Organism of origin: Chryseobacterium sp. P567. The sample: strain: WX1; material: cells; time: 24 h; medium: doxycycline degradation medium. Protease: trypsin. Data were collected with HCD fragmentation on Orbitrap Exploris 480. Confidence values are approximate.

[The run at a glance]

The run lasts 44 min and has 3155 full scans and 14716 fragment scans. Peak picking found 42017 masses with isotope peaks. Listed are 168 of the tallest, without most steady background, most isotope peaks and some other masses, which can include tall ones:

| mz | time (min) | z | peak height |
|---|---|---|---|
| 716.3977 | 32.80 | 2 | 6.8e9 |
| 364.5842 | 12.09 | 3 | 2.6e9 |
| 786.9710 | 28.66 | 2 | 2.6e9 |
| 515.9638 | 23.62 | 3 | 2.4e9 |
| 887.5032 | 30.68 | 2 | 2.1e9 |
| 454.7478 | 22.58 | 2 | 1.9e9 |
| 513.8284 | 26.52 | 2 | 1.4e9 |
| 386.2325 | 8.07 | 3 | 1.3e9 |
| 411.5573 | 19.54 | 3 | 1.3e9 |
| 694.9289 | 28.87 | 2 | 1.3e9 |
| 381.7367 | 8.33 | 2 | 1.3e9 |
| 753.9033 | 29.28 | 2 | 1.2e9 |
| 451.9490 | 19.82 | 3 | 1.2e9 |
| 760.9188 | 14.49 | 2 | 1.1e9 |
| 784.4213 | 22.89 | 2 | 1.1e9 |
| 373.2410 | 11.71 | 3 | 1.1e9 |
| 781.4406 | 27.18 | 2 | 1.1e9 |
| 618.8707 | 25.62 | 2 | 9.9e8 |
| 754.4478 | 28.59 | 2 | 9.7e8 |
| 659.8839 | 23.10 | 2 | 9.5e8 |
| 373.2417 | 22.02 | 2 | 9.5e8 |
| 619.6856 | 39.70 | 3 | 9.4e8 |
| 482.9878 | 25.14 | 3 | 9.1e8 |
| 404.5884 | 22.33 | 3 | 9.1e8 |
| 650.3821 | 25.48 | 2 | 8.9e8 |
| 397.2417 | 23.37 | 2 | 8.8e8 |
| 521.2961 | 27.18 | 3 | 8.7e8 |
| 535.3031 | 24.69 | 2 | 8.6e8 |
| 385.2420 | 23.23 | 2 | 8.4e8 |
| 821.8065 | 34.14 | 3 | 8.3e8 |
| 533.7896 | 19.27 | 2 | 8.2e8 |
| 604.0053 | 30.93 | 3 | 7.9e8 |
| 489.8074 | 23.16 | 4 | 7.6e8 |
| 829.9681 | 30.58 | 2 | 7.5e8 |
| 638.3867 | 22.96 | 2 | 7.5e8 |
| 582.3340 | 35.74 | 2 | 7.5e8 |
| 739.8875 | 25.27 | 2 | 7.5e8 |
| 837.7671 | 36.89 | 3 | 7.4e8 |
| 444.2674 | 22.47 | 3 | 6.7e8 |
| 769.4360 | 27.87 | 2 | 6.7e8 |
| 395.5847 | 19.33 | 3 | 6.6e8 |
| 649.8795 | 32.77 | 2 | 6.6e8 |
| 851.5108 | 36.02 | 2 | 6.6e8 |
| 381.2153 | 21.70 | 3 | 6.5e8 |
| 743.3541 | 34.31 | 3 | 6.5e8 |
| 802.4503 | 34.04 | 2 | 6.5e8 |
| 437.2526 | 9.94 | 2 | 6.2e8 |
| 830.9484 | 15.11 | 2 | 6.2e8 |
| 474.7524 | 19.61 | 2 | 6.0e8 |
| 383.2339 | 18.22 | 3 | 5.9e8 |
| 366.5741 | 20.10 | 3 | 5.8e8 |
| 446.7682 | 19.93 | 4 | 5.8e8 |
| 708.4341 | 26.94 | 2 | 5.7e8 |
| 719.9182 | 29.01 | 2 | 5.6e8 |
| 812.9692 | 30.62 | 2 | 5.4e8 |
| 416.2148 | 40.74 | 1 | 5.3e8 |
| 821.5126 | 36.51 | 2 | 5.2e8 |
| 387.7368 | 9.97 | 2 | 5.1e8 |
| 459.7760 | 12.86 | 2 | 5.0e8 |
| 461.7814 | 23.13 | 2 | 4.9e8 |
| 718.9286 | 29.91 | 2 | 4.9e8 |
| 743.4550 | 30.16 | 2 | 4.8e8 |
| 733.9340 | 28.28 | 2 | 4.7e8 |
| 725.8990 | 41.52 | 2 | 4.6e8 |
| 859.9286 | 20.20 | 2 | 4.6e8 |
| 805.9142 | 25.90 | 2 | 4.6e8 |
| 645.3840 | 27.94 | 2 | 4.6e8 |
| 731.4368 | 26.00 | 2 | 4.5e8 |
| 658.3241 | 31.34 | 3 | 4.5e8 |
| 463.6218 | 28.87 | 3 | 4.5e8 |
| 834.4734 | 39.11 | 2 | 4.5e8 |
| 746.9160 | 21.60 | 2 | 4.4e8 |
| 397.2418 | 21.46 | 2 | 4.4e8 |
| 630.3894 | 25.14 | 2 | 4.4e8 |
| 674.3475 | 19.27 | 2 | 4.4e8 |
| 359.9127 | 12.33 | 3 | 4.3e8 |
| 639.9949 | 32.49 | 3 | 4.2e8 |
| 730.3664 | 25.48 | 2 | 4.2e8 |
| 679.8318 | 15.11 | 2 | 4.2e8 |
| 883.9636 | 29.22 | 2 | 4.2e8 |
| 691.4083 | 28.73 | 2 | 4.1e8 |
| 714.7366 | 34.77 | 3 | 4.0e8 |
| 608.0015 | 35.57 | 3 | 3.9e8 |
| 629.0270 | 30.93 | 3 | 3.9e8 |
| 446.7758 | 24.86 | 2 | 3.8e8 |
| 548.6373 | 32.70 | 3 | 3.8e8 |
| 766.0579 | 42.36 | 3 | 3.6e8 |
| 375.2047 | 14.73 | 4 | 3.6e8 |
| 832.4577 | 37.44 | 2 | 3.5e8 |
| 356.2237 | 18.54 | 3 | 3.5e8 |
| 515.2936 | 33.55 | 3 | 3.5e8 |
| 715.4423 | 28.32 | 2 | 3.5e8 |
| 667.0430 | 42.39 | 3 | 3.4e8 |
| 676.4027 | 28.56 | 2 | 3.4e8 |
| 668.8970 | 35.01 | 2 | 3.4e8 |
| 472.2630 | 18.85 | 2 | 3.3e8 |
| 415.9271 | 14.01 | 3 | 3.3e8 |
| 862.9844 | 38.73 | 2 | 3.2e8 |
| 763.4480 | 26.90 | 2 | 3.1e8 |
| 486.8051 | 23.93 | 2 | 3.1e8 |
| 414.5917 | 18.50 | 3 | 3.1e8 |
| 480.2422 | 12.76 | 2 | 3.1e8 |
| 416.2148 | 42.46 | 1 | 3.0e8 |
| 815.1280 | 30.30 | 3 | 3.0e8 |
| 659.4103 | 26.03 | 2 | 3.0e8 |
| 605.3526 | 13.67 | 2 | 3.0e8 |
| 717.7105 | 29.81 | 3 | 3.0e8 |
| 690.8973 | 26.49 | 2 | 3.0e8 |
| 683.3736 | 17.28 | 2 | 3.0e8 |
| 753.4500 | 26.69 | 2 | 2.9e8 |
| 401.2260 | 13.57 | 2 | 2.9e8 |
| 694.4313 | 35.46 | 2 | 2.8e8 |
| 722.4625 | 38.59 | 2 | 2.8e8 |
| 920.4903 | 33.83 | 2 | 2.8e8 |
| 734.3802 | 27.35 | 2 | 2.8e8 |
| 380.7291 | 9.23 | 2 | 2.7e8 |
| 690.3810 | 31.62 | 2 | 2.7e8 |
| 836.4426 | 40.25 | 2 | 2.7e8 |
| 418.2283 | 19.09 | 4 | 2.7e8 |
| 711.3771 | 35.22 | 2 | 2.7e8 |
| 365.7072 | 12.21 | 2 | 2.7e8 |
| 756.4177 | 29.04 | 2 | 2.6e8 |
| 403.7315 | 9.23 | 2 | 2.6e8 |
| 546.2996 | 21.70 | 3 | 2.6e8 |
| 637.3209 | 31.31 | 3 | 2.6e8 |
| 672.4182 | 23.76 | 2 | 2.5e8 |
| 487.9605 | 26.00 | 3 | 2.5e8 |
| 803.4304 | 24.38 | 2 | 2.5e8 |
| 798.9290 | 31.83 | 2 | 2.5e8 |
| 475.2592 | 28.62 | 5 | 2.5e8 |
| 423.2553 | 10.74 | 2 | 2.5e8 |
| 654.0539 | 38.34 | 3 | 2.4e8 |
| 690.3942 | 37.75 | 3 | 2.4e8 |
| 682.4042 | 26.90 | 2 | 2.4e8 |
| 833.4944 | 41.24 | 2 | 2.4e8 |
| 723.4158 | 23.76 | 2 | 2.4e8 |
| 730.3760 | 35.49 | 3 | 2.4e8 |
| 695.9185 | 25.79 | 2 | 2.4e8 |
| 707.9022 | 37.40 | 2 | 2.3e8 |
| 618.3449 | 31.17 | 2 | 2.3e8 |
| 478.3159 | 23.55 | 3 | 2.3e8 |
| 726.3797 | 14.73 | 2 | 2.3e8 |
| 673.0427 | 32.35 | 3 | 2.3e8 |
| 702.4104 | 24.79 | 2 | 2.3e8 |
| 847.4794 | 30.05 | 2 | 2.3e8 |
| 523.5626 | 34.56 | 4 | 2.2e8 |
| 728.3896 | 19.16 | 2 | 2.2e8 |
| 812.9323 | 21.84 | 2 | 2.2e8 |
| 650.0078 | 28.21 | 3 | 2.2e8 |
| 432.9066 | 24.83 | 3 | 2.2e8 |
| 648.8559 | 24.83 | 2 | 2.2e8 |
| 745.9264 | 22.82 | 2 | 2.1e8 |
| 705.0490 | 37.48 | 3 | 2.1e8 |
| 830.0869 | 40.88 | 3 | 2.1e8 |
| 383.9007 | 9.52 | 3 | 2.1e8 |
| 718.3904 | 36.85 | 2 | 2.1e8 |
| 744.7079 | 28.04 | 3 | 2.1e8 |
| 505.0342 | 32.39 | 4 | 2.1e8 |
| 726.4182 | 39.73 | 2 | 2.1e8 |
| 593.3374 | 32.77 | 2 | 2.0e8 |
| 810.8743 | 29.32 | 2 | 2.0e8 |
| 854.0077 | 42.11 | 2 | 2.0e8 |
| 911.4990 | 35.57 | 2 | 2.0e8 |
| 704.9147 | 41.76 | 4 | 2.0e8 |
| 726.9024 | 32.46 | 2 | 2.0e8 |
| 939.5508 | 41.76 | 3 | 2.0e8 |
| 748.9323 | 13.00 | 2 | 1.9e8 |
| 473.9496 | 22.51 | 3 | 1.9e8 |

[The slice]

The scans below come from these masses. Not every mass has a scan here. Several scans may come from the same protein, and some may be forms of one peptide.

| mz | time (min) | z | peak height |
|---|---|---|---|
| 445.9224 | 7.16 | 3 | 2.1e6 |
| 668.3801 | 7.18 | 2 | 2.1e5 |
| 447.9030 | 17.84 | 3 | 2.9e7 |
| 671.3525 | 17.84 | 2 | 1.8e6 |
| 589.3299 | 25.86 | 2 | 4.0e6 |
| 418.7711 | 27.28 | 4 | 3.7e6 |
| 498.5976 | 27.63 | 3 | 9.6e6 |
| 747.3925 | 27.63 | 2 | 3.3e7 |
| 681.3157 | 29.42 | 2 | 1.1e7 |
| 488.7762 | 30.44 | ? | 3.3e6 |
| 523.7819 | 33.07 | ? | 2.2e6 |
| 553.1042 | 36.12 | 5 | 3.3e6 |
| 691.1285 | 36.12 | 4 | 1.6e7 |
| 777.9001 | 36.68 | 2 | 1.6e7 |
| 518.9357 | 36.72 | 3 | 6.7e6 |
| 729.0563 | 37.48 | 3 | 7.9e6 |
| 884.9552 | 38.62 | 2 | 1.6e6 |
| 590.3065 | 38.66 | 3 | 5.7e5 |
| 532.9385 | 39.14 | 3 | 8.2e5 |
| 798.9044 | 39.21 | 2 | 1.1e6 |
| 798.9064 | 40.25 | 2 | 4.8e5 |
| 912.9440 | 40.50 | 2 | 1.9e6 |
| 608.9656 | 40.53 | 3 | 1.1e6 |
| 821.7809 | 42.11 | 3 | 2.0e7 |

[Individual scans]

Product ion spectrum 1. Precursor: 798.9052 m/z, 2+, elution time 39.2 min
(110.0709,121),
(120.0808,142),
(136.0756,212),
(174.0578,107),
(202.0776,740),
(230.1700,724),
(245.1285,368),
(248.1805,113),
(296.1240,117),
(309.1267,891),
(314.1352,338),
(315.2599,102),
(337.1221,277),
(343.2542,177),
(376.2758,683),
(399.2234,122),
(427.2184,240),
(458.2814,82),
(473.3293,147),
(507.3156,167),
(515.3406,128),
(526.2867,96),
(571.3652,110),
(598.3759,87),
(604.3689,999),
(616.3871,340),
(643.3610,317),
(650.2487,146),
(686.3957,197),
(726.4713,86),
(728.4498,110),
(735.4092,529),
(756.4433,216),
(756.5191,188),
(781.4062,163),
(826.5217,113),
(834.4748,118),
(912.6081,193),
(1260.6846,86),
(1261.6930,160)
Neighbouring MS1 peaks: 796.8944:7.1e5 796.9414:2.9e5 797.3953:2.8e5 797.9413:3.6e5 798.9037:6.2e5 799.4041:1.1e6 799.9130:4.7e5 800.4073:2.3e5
Explained peaks: imm Y 136.08, b1 174.06, tag ion 230.17, internal-PTD-H2O 296.12, a2 309.13, internal-PTD 314.14, b2 337.12, y1 376.28, internal-PTDL 427.22, y2 507.32, internal-PTDLV 526.29, y3 604.37, b5 650.25, y4 735.41, y5 834.47, y9 1260.68
Likeliest peptide: (+42.01)-MYPTDLVMPMK(+229.16)
Probability correct: 0.99
Source protein: BrxA/BrxB family bacilliredoxin (EG352_14525, A0A1Z3W628, Chryseobacterium indologenes)

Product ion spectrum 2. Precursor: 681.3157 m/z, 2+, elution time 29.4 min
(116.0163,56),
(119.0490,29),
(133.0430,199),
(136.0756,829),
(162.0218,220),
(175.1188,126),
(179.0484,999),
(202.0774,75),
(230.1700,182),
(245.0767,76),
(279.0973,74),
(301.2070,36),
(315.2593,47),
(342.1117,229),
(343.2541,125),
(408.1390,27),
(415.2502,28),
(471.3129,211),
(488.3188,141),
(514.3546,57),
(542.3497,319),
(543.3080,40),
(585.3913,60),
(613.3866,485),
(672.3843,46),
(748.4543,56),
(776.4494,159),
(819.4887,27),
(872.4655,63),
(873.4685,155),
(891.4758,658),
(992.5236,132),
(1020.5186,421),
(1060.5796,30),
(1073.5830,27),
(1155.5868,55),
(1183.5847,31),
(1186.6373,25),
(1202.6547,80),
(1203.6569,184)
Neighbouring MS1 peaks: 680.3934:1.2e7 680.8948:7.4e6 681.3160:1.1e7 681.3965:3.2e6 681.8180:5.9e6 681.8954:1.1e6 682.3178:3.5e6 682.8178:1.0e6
Explained peaks: imm C(cam) 133.04, imm Y 136.08, y1 179.05, tag ion 230.17, internal-DE 245.08, internal-YD 279.10, a1 315.26, y2 342.11, b1 343.25, internal-YDE 408.14, b2 471.31, a3 514.35, b3 542.35, a4 585.39, b4 613.39, a5 748.45, b5 776.45, b6-H2O 873.47, b6 891.48, a7 992.52, b7 1020.52, a8 1155.59, b8 1183.58
Likeliest peptide: (+229.16)-LQAAYDEYC(+57.02)
Probability correct: 0.99
Source protein: BrxA/BrxB family bacilliredoxin (EG352_14525, A0A1Z3W628, Chryseobacterium indologenes)

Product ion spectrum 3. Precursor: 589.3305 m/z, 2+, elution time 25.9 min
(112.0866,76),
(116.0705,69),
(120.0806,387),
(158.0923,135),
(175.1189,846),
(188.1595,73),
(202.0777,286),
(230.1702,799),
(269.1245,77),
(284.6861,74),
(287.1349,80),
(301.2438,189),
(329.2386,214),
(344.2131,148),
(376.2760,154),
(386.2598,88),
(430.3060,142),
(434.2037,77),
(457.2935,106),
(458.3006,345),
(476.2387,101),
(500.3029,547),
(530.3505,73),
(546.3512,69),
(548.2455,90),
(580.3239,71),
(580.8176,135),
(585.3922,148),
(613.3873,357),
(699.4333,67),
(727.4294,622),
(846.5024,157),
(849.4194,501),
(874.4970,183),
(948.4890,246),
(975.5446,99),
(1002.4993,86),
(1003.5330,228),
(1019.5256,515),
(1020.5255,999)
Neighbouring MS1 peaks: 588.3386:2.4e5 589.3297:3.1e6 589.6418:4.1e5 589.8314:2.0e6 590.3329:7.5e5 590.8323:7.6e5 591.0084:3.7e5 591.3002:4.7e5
Explained peaks: imm R-NH3 112.09, imm F 120.08, y1-NH3 158.09, y1 175.12, tag ion 230.17, y2-NH3 287.13, a1 301.24, b1 329.24, b2 386.26, y3-NH3 434.20, b3 500.30, y4-NH3 548.25, prec-H2O++ 580.32, prec-NH3++ 580.82, a4 585.39, b4 613.39, a5 699.43, b5 727.43, a6 846.50, y7 849.42, b6 874.50, a7 975.54, b7 1003.53
Likeliest peptide: (+229.16)-VGNINFER
Probability correct: 0.99
Source protein: AIM24 family protein (EG352_08445, A0AAD0YXX0, Chryseobacterium indologenes)

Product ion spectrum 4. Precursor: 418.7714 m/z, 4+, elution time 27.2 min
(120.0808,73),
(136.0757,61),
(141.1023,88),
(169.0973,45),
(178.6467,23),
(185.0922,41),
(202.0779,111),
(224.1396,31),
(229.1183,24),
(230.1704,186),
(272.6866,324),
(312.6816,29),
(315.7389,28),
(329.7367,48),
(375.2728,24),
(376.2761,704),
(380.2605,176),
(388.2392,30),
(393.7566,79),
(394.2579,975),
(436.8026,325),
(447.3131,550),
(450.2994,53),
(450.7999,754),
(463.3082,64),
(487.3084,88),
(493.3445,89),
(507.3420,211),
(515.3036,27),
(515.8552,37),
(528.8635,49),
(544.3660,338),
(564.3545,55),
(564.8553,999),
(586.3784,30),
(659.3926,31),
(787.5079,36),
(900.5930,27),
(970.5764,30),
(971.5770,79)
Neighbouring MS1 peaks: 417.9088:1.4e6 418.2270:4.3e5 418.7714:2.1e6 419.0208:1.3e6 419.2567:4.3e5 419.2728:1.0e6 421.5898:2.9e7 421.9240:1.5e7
Explained peaks: internal-PA-CO 141.10, internal-PA 169.10, internal-ID 229.12, tag ion 230.17, y3++ 272.69, b2++ 329.74, y1 376.28, b3++ 394.26, y2 447.31, b4++ 450.80, b5++ 507.34, y3 544.37, b6++ 564.86, y4 659.39, b3 787.51, b4 900.59
Likeliest peptide: (+229.16)-K(+229.16)AELIDPAK(+229.16)
Probability correct: 0.99
Source protein: Uracil-DNA glycosylase (ung, A0A411DIX4, Chryseobacterium indologenes)

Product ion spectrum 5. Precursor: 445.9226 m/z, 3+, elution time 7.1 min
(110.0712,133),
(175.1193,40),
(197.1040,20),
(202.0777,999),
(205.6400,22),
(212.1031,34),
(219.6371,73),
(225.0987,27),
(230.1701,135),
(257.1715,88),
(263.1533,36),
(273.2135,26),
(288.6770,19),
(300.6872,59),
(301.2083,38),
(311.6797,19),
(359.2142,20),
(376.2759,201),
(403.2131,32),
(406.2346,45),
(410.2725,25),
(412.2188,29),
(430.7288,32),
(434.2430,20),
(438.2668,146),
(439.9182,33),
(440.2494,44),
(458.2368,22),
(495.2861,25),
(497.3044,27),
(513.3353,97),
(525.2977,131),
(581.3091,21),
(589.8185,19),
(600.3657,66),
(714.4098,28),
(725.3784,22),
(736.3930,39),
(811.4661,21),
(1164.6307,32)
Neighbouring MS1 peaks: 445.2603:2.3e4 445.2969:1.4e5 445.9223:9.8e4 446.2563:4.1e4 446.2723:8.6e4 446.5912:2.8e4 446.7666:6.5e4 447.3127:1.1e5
Explained peaks: imm H 110.07, internal-HS-CO 197.10, internal-PN 212.10, b2++ 219.64, internal-HS 225.10, tag ion 230.17, y2++ 257.17, b3++ 263.15, a1 273.21, y3++ 300.69, b1 301.21, b4++ 311.68, y1 376.28, b6-H2O++ 403.21, y5++ 406.23, a2 410.27, b6++ 412.22, b2 438.27, prec-H2O+++ 439.92, prec-NH3+++ 440.25, a3 497.30, y2 513.34, b3 525.30, y3 600.37, y4 714.41, b5 736.39, y5 811.47
Likeliest peptide: (+229.16)-AHSPNSHK(+229.16)
Probability correct: 0.99
Source protein: Uracil-DNA glycosylase (ung, A0A411DIX4, Chryseobacterium indologenes)

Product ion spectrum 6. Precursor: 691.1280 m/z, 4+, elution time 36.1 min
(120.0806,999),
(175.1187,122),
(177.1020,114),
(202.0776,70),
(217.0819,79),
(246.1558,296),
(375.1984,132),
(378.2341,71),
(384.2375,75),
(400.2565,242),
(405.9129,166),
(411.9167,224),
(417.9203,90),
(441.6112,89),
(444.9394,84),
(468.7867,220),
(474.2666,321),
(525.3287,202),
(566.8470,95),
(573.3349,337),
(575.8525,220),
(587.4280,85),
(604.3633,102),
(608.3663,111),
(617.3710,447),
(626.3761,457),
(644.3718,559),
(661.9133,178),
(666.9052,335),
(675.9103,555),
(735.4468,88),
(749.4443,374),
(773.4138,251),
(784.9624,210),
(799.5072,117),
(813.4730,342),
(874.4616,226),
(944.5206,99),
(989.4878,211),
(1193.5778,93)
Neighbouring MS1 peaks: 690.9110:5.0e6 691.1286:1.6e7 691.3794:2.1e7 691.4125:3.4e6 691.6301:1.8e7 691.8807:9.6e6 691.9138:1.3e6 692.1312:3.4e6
Explained peaks: imm F 120.08, y1 175.12, internal-DT 217.08, y2 246.16, y3 375.20, b6+++ 384.24, b3++ 400.26, b7+++ 417.92, b4++ 468.79, y4 474.27, b5++ 525.33, b6-H2O++ 566.85, y5 573.33, b6++ 575.85, b1 587.43, b7-H2O++ 617.37, b7++ 626.38, y6 644.37, b8-H2O++ 666.91, b8++ 675.91, b9++ 749.44, y7 773.41, b10++ 784.96, b3 799.51, b11++ 813.47, y8 874.46, b13++ 944.52, y9 989.49, y11 1193.58
Likeliest peptide: (+229.16)-K(+229.16)PDHLTTVFAGFDTEAVVEAR
Probability correct: 0.99
Source protein: BrxA/BrxB family bacilliredoxin (EG352_14525, A0A1Z3W628, Chryseobacterium indologenes)

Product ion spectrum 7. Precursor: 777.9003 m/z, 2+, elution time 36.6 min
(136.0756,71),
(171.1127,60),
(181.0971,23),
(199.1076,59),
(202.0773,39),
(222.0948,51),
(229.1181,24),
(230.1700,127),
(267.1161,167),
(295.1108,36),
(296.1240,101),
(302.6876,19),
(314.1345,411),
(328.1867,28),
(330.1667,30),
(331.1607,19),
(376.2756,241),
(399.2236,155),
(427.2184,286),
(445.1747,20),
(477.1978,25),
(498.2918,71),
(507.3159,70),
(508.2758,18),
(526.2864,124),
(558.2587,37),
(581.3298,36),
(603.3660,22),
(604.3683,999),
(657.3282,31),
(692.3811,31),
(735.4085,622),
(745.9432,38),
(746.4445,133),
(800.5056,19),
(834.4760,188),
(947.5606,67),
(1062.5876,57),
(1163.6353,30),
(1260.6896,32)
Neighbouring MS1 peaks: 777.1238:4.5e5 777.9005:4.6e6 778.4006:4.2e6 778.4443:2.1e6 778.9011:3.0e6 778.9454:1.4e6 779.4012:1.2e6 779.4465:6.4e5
Relative to scan 1, this peptide measures about 42.01 Da lighter. The peaks in common include that scan's y1, y2, y3, y4, y5 and y9. Moved by the same mass: scan 1's b2 to 295.11.
Explained peaks: imm Y 136.08, internal-PT-CO 171.11, internal-PT-H2O 181.10, internal-PT 199.11, internal-DL 229.12, tag ion 230.17, a2 267.12, b2 295.11, internal-PTD-H2O 296.12, internal-PTD 314.13, internal-DLV 328.19, internal-TDL 330.17, y1 376.28, internal-PTDL 427.22, internal-YPTD 477.20, y2 507.32, internal-PTDLV 526.29, y3 604.37, internal-PTDLVM 657.33, y4 735.41, y5 834.48, y6 947.56, y7 1062.59, y8 1163.64, y9 1260.69
Likeliest peptide: MYPTDLVMPMK(+229.16)
Probability correct: 0.99
Source protein: BrxA/BrxB family bacilliredoxin (EG352_14525, A0A1Z3W628, Chryseobacterium indologenes)

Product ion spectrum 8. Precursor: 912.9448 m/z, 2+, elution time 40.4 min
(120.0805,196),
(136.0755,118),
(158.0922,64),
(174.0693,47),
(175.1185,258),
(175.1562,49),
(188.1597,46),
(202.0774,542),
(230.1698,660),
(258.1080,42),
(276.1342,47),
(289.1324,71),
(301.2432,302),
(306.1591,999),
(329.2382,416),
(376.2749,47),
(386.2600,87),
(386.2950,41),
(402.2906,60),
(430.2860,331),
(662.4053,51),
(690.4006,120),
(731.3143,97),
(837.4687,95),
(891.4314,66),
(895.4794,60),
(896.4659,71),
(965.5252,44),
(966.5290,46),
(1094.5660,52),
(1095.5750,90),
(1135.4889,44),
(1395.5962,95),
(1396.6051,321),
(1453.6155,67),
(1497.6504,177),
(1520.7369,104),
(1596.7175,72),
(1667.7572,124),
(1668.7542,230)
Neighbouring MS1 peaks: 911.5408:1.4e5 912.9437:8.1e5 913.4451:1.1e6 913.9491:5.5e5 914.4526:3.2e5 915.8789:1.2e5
Explained peaks: imm F 120.08, imm Y 136.08, y1-NH3 158.09, y1 175.12, tag ion 230.17, y2-NH3 289.13, a1 301.24, y2 306.16, b1 329.24, a2 402.29, b2 430.29, a4 662.41, b4 690.40, b5 837.47, y8 1135.49, y10 1395.60
Likeliest peptide: (+229.16)-VTPYFEEFYNMR
Probability correct: 0.99
Source protein: Carboxypeptidase regulatory-like domain-containing protein (EU348_18815, A0A411DU73, Chryseobacterium indologenes)

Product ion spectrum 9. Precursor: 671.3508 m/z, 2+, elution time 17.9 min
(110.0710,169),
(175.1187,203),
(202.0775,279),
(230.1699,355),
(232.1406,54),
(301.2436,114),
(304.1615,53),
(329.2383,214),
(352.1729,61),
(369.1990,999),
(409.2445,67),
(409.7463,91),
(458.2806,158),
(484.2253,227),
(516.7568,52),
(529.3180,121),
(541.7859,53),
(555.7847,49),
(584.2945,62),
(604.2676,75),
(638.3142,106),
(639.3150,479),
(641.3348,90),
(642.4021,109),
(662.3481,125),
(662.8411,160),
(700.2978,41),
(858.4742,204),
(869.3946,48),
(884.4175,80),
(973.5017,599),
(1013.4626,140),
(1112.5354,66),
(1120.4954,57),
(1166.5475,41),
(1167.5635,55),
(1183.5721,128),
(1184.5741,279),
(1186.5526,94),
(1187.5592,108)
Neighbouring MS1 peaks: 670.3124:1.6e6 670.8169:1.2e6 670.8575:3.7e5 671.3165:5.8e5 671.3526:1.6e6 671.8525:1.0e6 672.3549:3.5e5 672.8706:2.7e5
Explained peaks: imm H 110.07, y1 175.12, tag ion 230.17, y2 232.14, a1 301.24, b1 329.24, y3-NH3 352.17, y3 369.20, b2 458.28, y4 484.23, b3 529.32, b8++ 555.78, b9++ 584.29, b4 642.40, prec-H2O++ 662.35, prec-NH3++ 662.84, y6 700.30, b6 858.47, y8 884.42, b7 973.50, y9 1013.46
Likeliest peptide: (+229.16)-VEALTDDHGR
Probability correct: 0.99
Source protein: Carboxypeptidase regulatory-like domain-containing protein (EU348_18815, A0A411DU73, Chryseobacterium indologenes)

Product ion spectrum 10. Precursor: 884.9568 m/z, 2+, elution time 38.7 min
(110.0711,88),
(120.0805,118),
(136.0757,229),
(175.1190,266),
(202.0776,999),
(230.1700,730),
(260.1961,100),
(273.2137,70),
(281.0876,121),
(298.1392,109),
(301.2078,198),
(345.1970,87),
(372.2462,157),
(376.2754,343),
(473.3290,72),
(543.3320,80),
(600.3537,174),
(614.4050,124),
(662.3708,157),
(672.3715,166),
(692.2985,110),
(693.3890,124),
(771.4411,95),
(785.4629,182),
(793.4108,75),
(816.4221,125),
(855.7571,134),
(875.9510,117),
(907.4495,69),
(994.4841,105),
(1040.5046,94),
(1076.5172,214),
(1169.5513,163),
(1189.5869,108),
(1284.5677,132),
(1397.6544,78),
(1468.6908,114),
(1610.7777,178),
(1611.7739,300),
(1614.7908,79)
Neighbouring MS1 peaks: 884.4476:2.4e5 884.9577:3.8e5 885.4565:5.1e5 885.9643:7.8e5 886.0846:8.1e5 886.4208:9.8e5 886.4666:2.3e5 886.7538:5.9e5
Explained peaks: imm Y 136.08, y1 175.12, tag ion 230.17, a1 273.21, b1 301.21, b2 372.25, b4 600.35, y5 693.39, b6 816.42, prec-H2O++ 875.95, y8 1040.50, b8 1076.52, y9 1169.55, b9 1189.59, y10 1284.57, y11 1397.65, y12 1468.69
Likeliest peptide: (+229.16)-AALDESMELIYER
Probability correct: 0.99
Source protein: HTH cro/C1-type domain-containing protein (EU348_12830, A0A411DNR7, Chryseobacterium indologenes)

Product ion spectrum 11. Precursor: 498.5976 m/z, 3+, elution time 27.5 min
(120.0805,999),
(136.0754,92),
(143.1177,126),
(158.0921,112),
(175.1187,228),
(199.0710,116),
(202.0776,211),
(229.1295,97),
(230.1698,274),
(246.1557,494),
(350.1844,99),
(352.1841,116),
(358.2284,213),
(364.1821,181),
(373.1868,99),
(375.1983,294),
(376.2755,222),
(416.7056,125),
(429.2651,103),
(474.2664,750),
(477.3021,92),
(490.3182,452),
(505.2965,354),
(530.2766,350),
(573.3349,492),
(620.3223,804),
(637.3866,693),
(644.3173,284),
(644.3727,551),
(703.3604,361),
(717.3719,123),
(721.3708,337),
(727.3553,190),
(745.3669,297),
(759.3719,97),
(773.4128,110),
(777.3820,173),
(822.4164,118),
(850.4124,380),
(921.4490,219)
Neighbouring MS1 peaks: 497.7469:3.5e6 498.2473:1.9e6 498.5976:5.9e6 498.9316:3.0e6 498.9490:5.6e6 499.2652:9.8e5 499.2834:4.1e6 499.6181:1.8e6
Relative to scan 6, the neutral mass is about 1267.71 Da lighter. Recurring here: that scan's y1, y2, y3, y4, y5, y6 and y7.
Explained peaks: imm F 120.08, y1-NH3 158.09, y1 175.12, y2-NH3 229.13, tag ion 230.17, y2 246.16, b2 358.23, y3 375.20, y4 474.27, a3 477.30, b3 505.30, y5 573.33, b4 620.32, y6 644.37, b5-H2O 703.36, b5 721.37, y7 773.41, a6 822.42, b6 850.41, b7 921.45
Likeliest peptide: (+229.16)-AGFDTEAVVEAR
Probability correct: 0.99
Source protein: BrxA/BrxB family bacilliredoxin (EG352_14525, A0A1Z3W628, Chryseobacterium indologenes)

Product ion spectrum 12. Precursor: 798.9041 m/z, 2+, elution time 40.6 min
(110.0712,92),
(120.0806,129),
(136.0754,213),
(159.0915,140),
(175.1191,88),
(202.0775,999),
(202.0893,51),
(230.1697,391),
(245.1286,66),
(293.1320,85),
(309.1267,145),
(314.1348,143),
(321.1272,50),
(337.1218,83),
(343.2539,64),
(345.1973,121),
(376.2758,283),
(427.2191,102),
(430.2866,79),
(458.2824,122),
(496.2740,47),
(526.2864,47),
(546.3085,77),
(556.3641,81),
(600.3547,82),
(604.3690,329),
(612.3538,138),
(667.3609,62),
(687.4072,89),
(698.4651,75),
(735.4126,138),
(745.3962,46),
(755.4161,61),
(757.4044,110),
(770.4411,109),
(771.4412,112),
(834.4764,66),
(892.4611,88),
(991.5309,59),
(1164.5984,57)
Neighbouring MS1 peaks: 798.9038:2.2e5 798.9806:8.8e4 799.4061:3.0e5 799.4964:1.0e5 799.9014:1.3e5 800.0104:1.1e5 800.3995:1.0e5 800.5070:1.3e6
The same precursor as scan 1. Shared peaks include scan 1's b2, y1, y3, y4 and y5.
Explained peaks: imm Y 136.08, tag ion 230.17, a2 309.13, internal-PTD 314.13, b2 337.12, y1 376.28, internal-PTDL 427.22, internal-PTDLV 526.29, y3 604.37, y4 735.41, y5 834.48
Likeliest peptide: (+42.01)-MYPTDLVMPMK(+229.16)
Probability correct: 0.99
Source protein: BrxA/BrxB family bacilliredoxin (EG352_14525, A0A1Z3W628, Chryseobacterium indologenes)

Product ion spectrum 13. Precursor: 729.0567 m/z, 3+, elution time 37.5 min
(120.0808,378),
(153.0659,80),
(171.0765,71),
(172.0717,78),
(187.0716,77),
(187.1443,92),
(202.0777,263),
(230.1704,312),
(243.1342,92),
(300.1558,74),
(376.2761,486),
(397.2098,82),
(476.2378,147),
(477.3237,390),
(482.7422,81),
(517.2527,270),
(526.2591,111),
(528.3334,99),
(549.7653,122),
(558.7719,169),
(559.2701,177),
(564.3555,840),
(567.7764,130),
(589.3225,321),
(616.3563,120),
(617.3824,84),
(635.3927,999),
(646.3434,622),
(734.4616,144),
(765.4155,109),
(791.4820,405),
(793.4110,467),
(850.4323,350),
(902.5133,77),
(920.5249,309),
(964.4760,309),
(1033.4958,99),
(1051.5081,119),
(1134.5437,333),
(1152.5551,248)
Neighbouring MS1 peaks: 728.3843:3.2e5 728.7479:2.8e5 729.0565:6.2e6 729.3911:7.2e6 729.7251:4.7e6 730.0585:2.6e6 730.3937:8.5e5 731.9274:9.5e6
Explained peaks: imm F 120.08, internal-GN 172.07, internal-EG 187.07, tag ion 230.17, internal-IE 243.13, internal-IEG 300.16, y1 376.28, b2 476.24, y2 477.32, y3 564.36, b3 589.32, y4-H2O 617.38, y4 635.39, b4 646.34, y5 734.46, a5 765.42, y6 791.48, b5 793.41, b6 850.43, y7-H2O 902.51, y7 920.52, b7 964.48, b8-H2O 1033.50, b8 1051.51, b9-H2O 1134.54, b9 1152.56
Likeliest peptide: (+229.16)-DMLGFGNSTIEGVASTK(+229.16)
Probability correct: 0.99
Source protein: Carboxypeptidase regulatory-like domain-containing protein (EU348_18815, A0A411DU73, Chryseobacterium indologenes)

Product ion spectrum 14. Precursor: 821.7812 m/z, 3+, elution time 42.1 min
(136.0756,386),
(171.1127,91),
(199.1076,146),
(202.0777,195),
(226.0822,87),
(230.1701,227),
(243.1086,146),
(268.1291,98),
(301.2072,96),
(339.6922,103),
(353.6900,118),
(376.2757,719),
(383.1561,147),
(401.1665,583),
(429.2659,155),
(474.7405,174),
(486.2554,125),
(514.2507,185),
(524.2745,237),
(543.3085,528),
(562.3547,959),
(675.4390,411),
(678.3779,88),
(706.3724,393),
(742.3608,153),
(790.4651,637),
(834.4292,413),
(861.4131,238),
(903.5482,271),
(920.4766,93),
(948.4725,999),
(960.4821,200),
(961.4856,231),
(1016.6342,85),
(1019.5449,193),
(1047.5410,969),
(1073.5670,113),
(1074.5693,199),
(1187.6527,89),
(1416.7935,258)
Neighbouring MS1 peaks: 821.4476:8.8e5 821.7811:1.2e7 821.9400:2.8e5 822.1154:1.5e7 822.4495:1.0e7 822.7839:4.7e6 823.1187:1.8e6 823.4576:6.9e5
Explained peaks: imm Y 136.08, internal-PT-CO 171.11, internal-PT 199.11, tag ion 230.17, internal-QN 243.11, b1 301.21, y1 376.28, internal-PTSD 401.17, b2 429.27, internal-PTSDL 514.25, b3 543.31, y2 562.35, y3 675.44, a4 678.38, b4 706.37, y4 790.47, b5 834.43, y5 903.55, a6 920.48, b6 948.47, y6 1016.63, a7 1019.54, b7 1047.54, y10 1416.79
Likeliest peptide: (+229.16)-AQNYQNVPTSDLIN(+0.98)LWK(+229.16)
Probability correct: 0.99
Source protein: DinB family protein (EU348_11860, A0A411DN97, Chryseobacterium indologenes)

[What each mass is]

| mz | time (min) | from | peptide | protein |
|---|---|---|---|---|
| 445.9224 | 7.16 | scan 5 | (+229.16)-AHSPNSHK(+229.16) | ung |
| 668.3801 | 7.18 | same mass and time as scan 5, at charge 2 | (+229.16)-AHSPNSHK(+229.16) | ung |
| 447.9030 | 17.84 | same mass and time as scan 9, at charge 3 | (+229.16)-VEALTDDHGR | Carboxypeptidase regulatory-like domain-containing protein (A0A411DU73) |
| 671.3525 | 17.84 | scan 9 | (+229.16)-VEALTDDHGR | Carboxypeptidase regulatory-like domain-containing protein (A0A411DU73) |
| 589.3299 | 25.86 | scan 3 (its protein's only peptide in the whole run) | (+229.16)-VGNINFER | AIM24 family protein (A0AAD0YXX0) (rests on one peptide) |
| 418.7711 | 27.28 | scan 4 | (+229.16)-K(+229.16)AELIDPAK(+229.16) | ung |
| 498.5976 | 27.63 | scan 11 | (+229.16)-AGFDTEAVVEAR | BrxA/BrxB family bacilliredoxin (A0A1Z3W628) |
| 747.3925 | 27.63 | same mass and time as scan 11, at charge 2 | (+229.16)-AGFDTEAVVEAR | BrxA/BrxB family bacilliredoxin (A0A1Z3W628) |
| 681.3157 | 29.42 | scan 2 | (+229.16)-LQAAYDEYC(+57.02) | BrxA/BrxB family bacilliredoxin (A0A1Z3W628) |
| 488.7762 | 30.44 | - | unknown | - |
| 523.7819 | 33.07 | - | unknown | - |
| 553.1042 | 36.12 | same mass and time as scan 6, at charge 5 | (+229.16)-K(+229.16)PDHLTTVFAGFDTEAVVEAR | BrxA/BrxB family bacilliredoxin (A0A1Z3W628) |
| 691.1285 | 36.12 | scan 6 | (+229.16)-K(+229.16)PDHLTTVFAGFDTEAVVEAR | BrxA/BrxB family bacilliredoxin (A0A1Z3W628) |
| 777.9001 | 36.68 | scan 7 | MYPTDLVMPMK(+229.16) | BrxA/BrxB family bacilliredoxin (A0A1Z3W628) |
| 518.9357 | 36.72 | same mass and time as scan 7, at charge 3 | MYPTDLVMPMK(+229.16) | BrxA/BrxB family bacilliredoxin (A0A1Z3W628) |
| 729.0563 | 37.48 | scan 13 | (+229.16)-DMLGFGNSTIEGVASTK(+229.16) | Carboxypeptidase regulatory-like domain-containing protein (A0A411DU73) |
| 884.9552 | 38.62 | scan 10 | (+229.16)-AALDESMELIYER | HTH cro/C1-type domain-containing protein (A0A411DNR7) |
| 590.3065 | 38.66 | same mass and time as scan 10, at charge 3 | (+229.16)-AALDESMELIYER | HTH cro/C1-type domain-containing protein (A0A411DNR7) |
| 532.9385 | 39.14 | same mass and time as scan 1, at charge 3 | (+42.01)-MYPTDLVMPMK(+229.16) | BrxA/BrxB family bacilliredoxin (A0A1Z3W628) |
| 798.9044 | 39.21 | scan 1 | (+42.01)-MYPTDLVMPMK(+229.16) | BrxA/BrxB family bacilliredoxin (A0A1Z3W628) |
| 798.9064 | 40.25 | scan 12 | (+42.01)-MYPTDLVMPMK(+229.16) | BrxA/BrxB family bacilliredoxin (A0A1Z3W628) |
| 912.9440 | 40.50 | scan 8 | (+229.16)-VTPYFEEFYNMR | Carboxypeptidase regulatory-like domain-containing protein (A0A411DU73) |
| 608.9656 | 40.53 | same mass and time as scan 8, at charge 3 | (+229.16)-VTPYFEEFYNMR | Carboxypeptidase regulatory-like domain-containing protein (A0A411DU73) |
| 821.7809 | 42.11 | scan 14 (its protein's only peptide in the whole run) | (+229.16)-AQNYQNVPTSDLIN(+0.98)LWK(+229.16) | DinB family protein (A0A411DN97) (rests on one peptide) |

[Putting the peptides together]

- Scans 1, 2, 6, 7, 11 and 12: 4 peptides of BrxA/BrxB family bacilliredoxin (EG352_14525, A0A1Z3W628, Chryseobacterium indologenes). These scans cover residues 1-11, 66-86 and 128-136 of its 136 residues.
- Scans 4 and 5: 2 peptides of Uracil-DNA glycosylase (ung, A0A411DIX4, Chryseobacterium indologenes). These scans cover residues 123-130 and 164-172 of its 213 residues.
- Scans 8, 9 and 13: 3 peptides of Carboxypeptidase regulatory-like domain-containing protein (EU348_18815, A0A411DU73, Chryseobacterium indologenes). These scans cover residues 69-85, 113-124 and 145-154 of its 232 residues.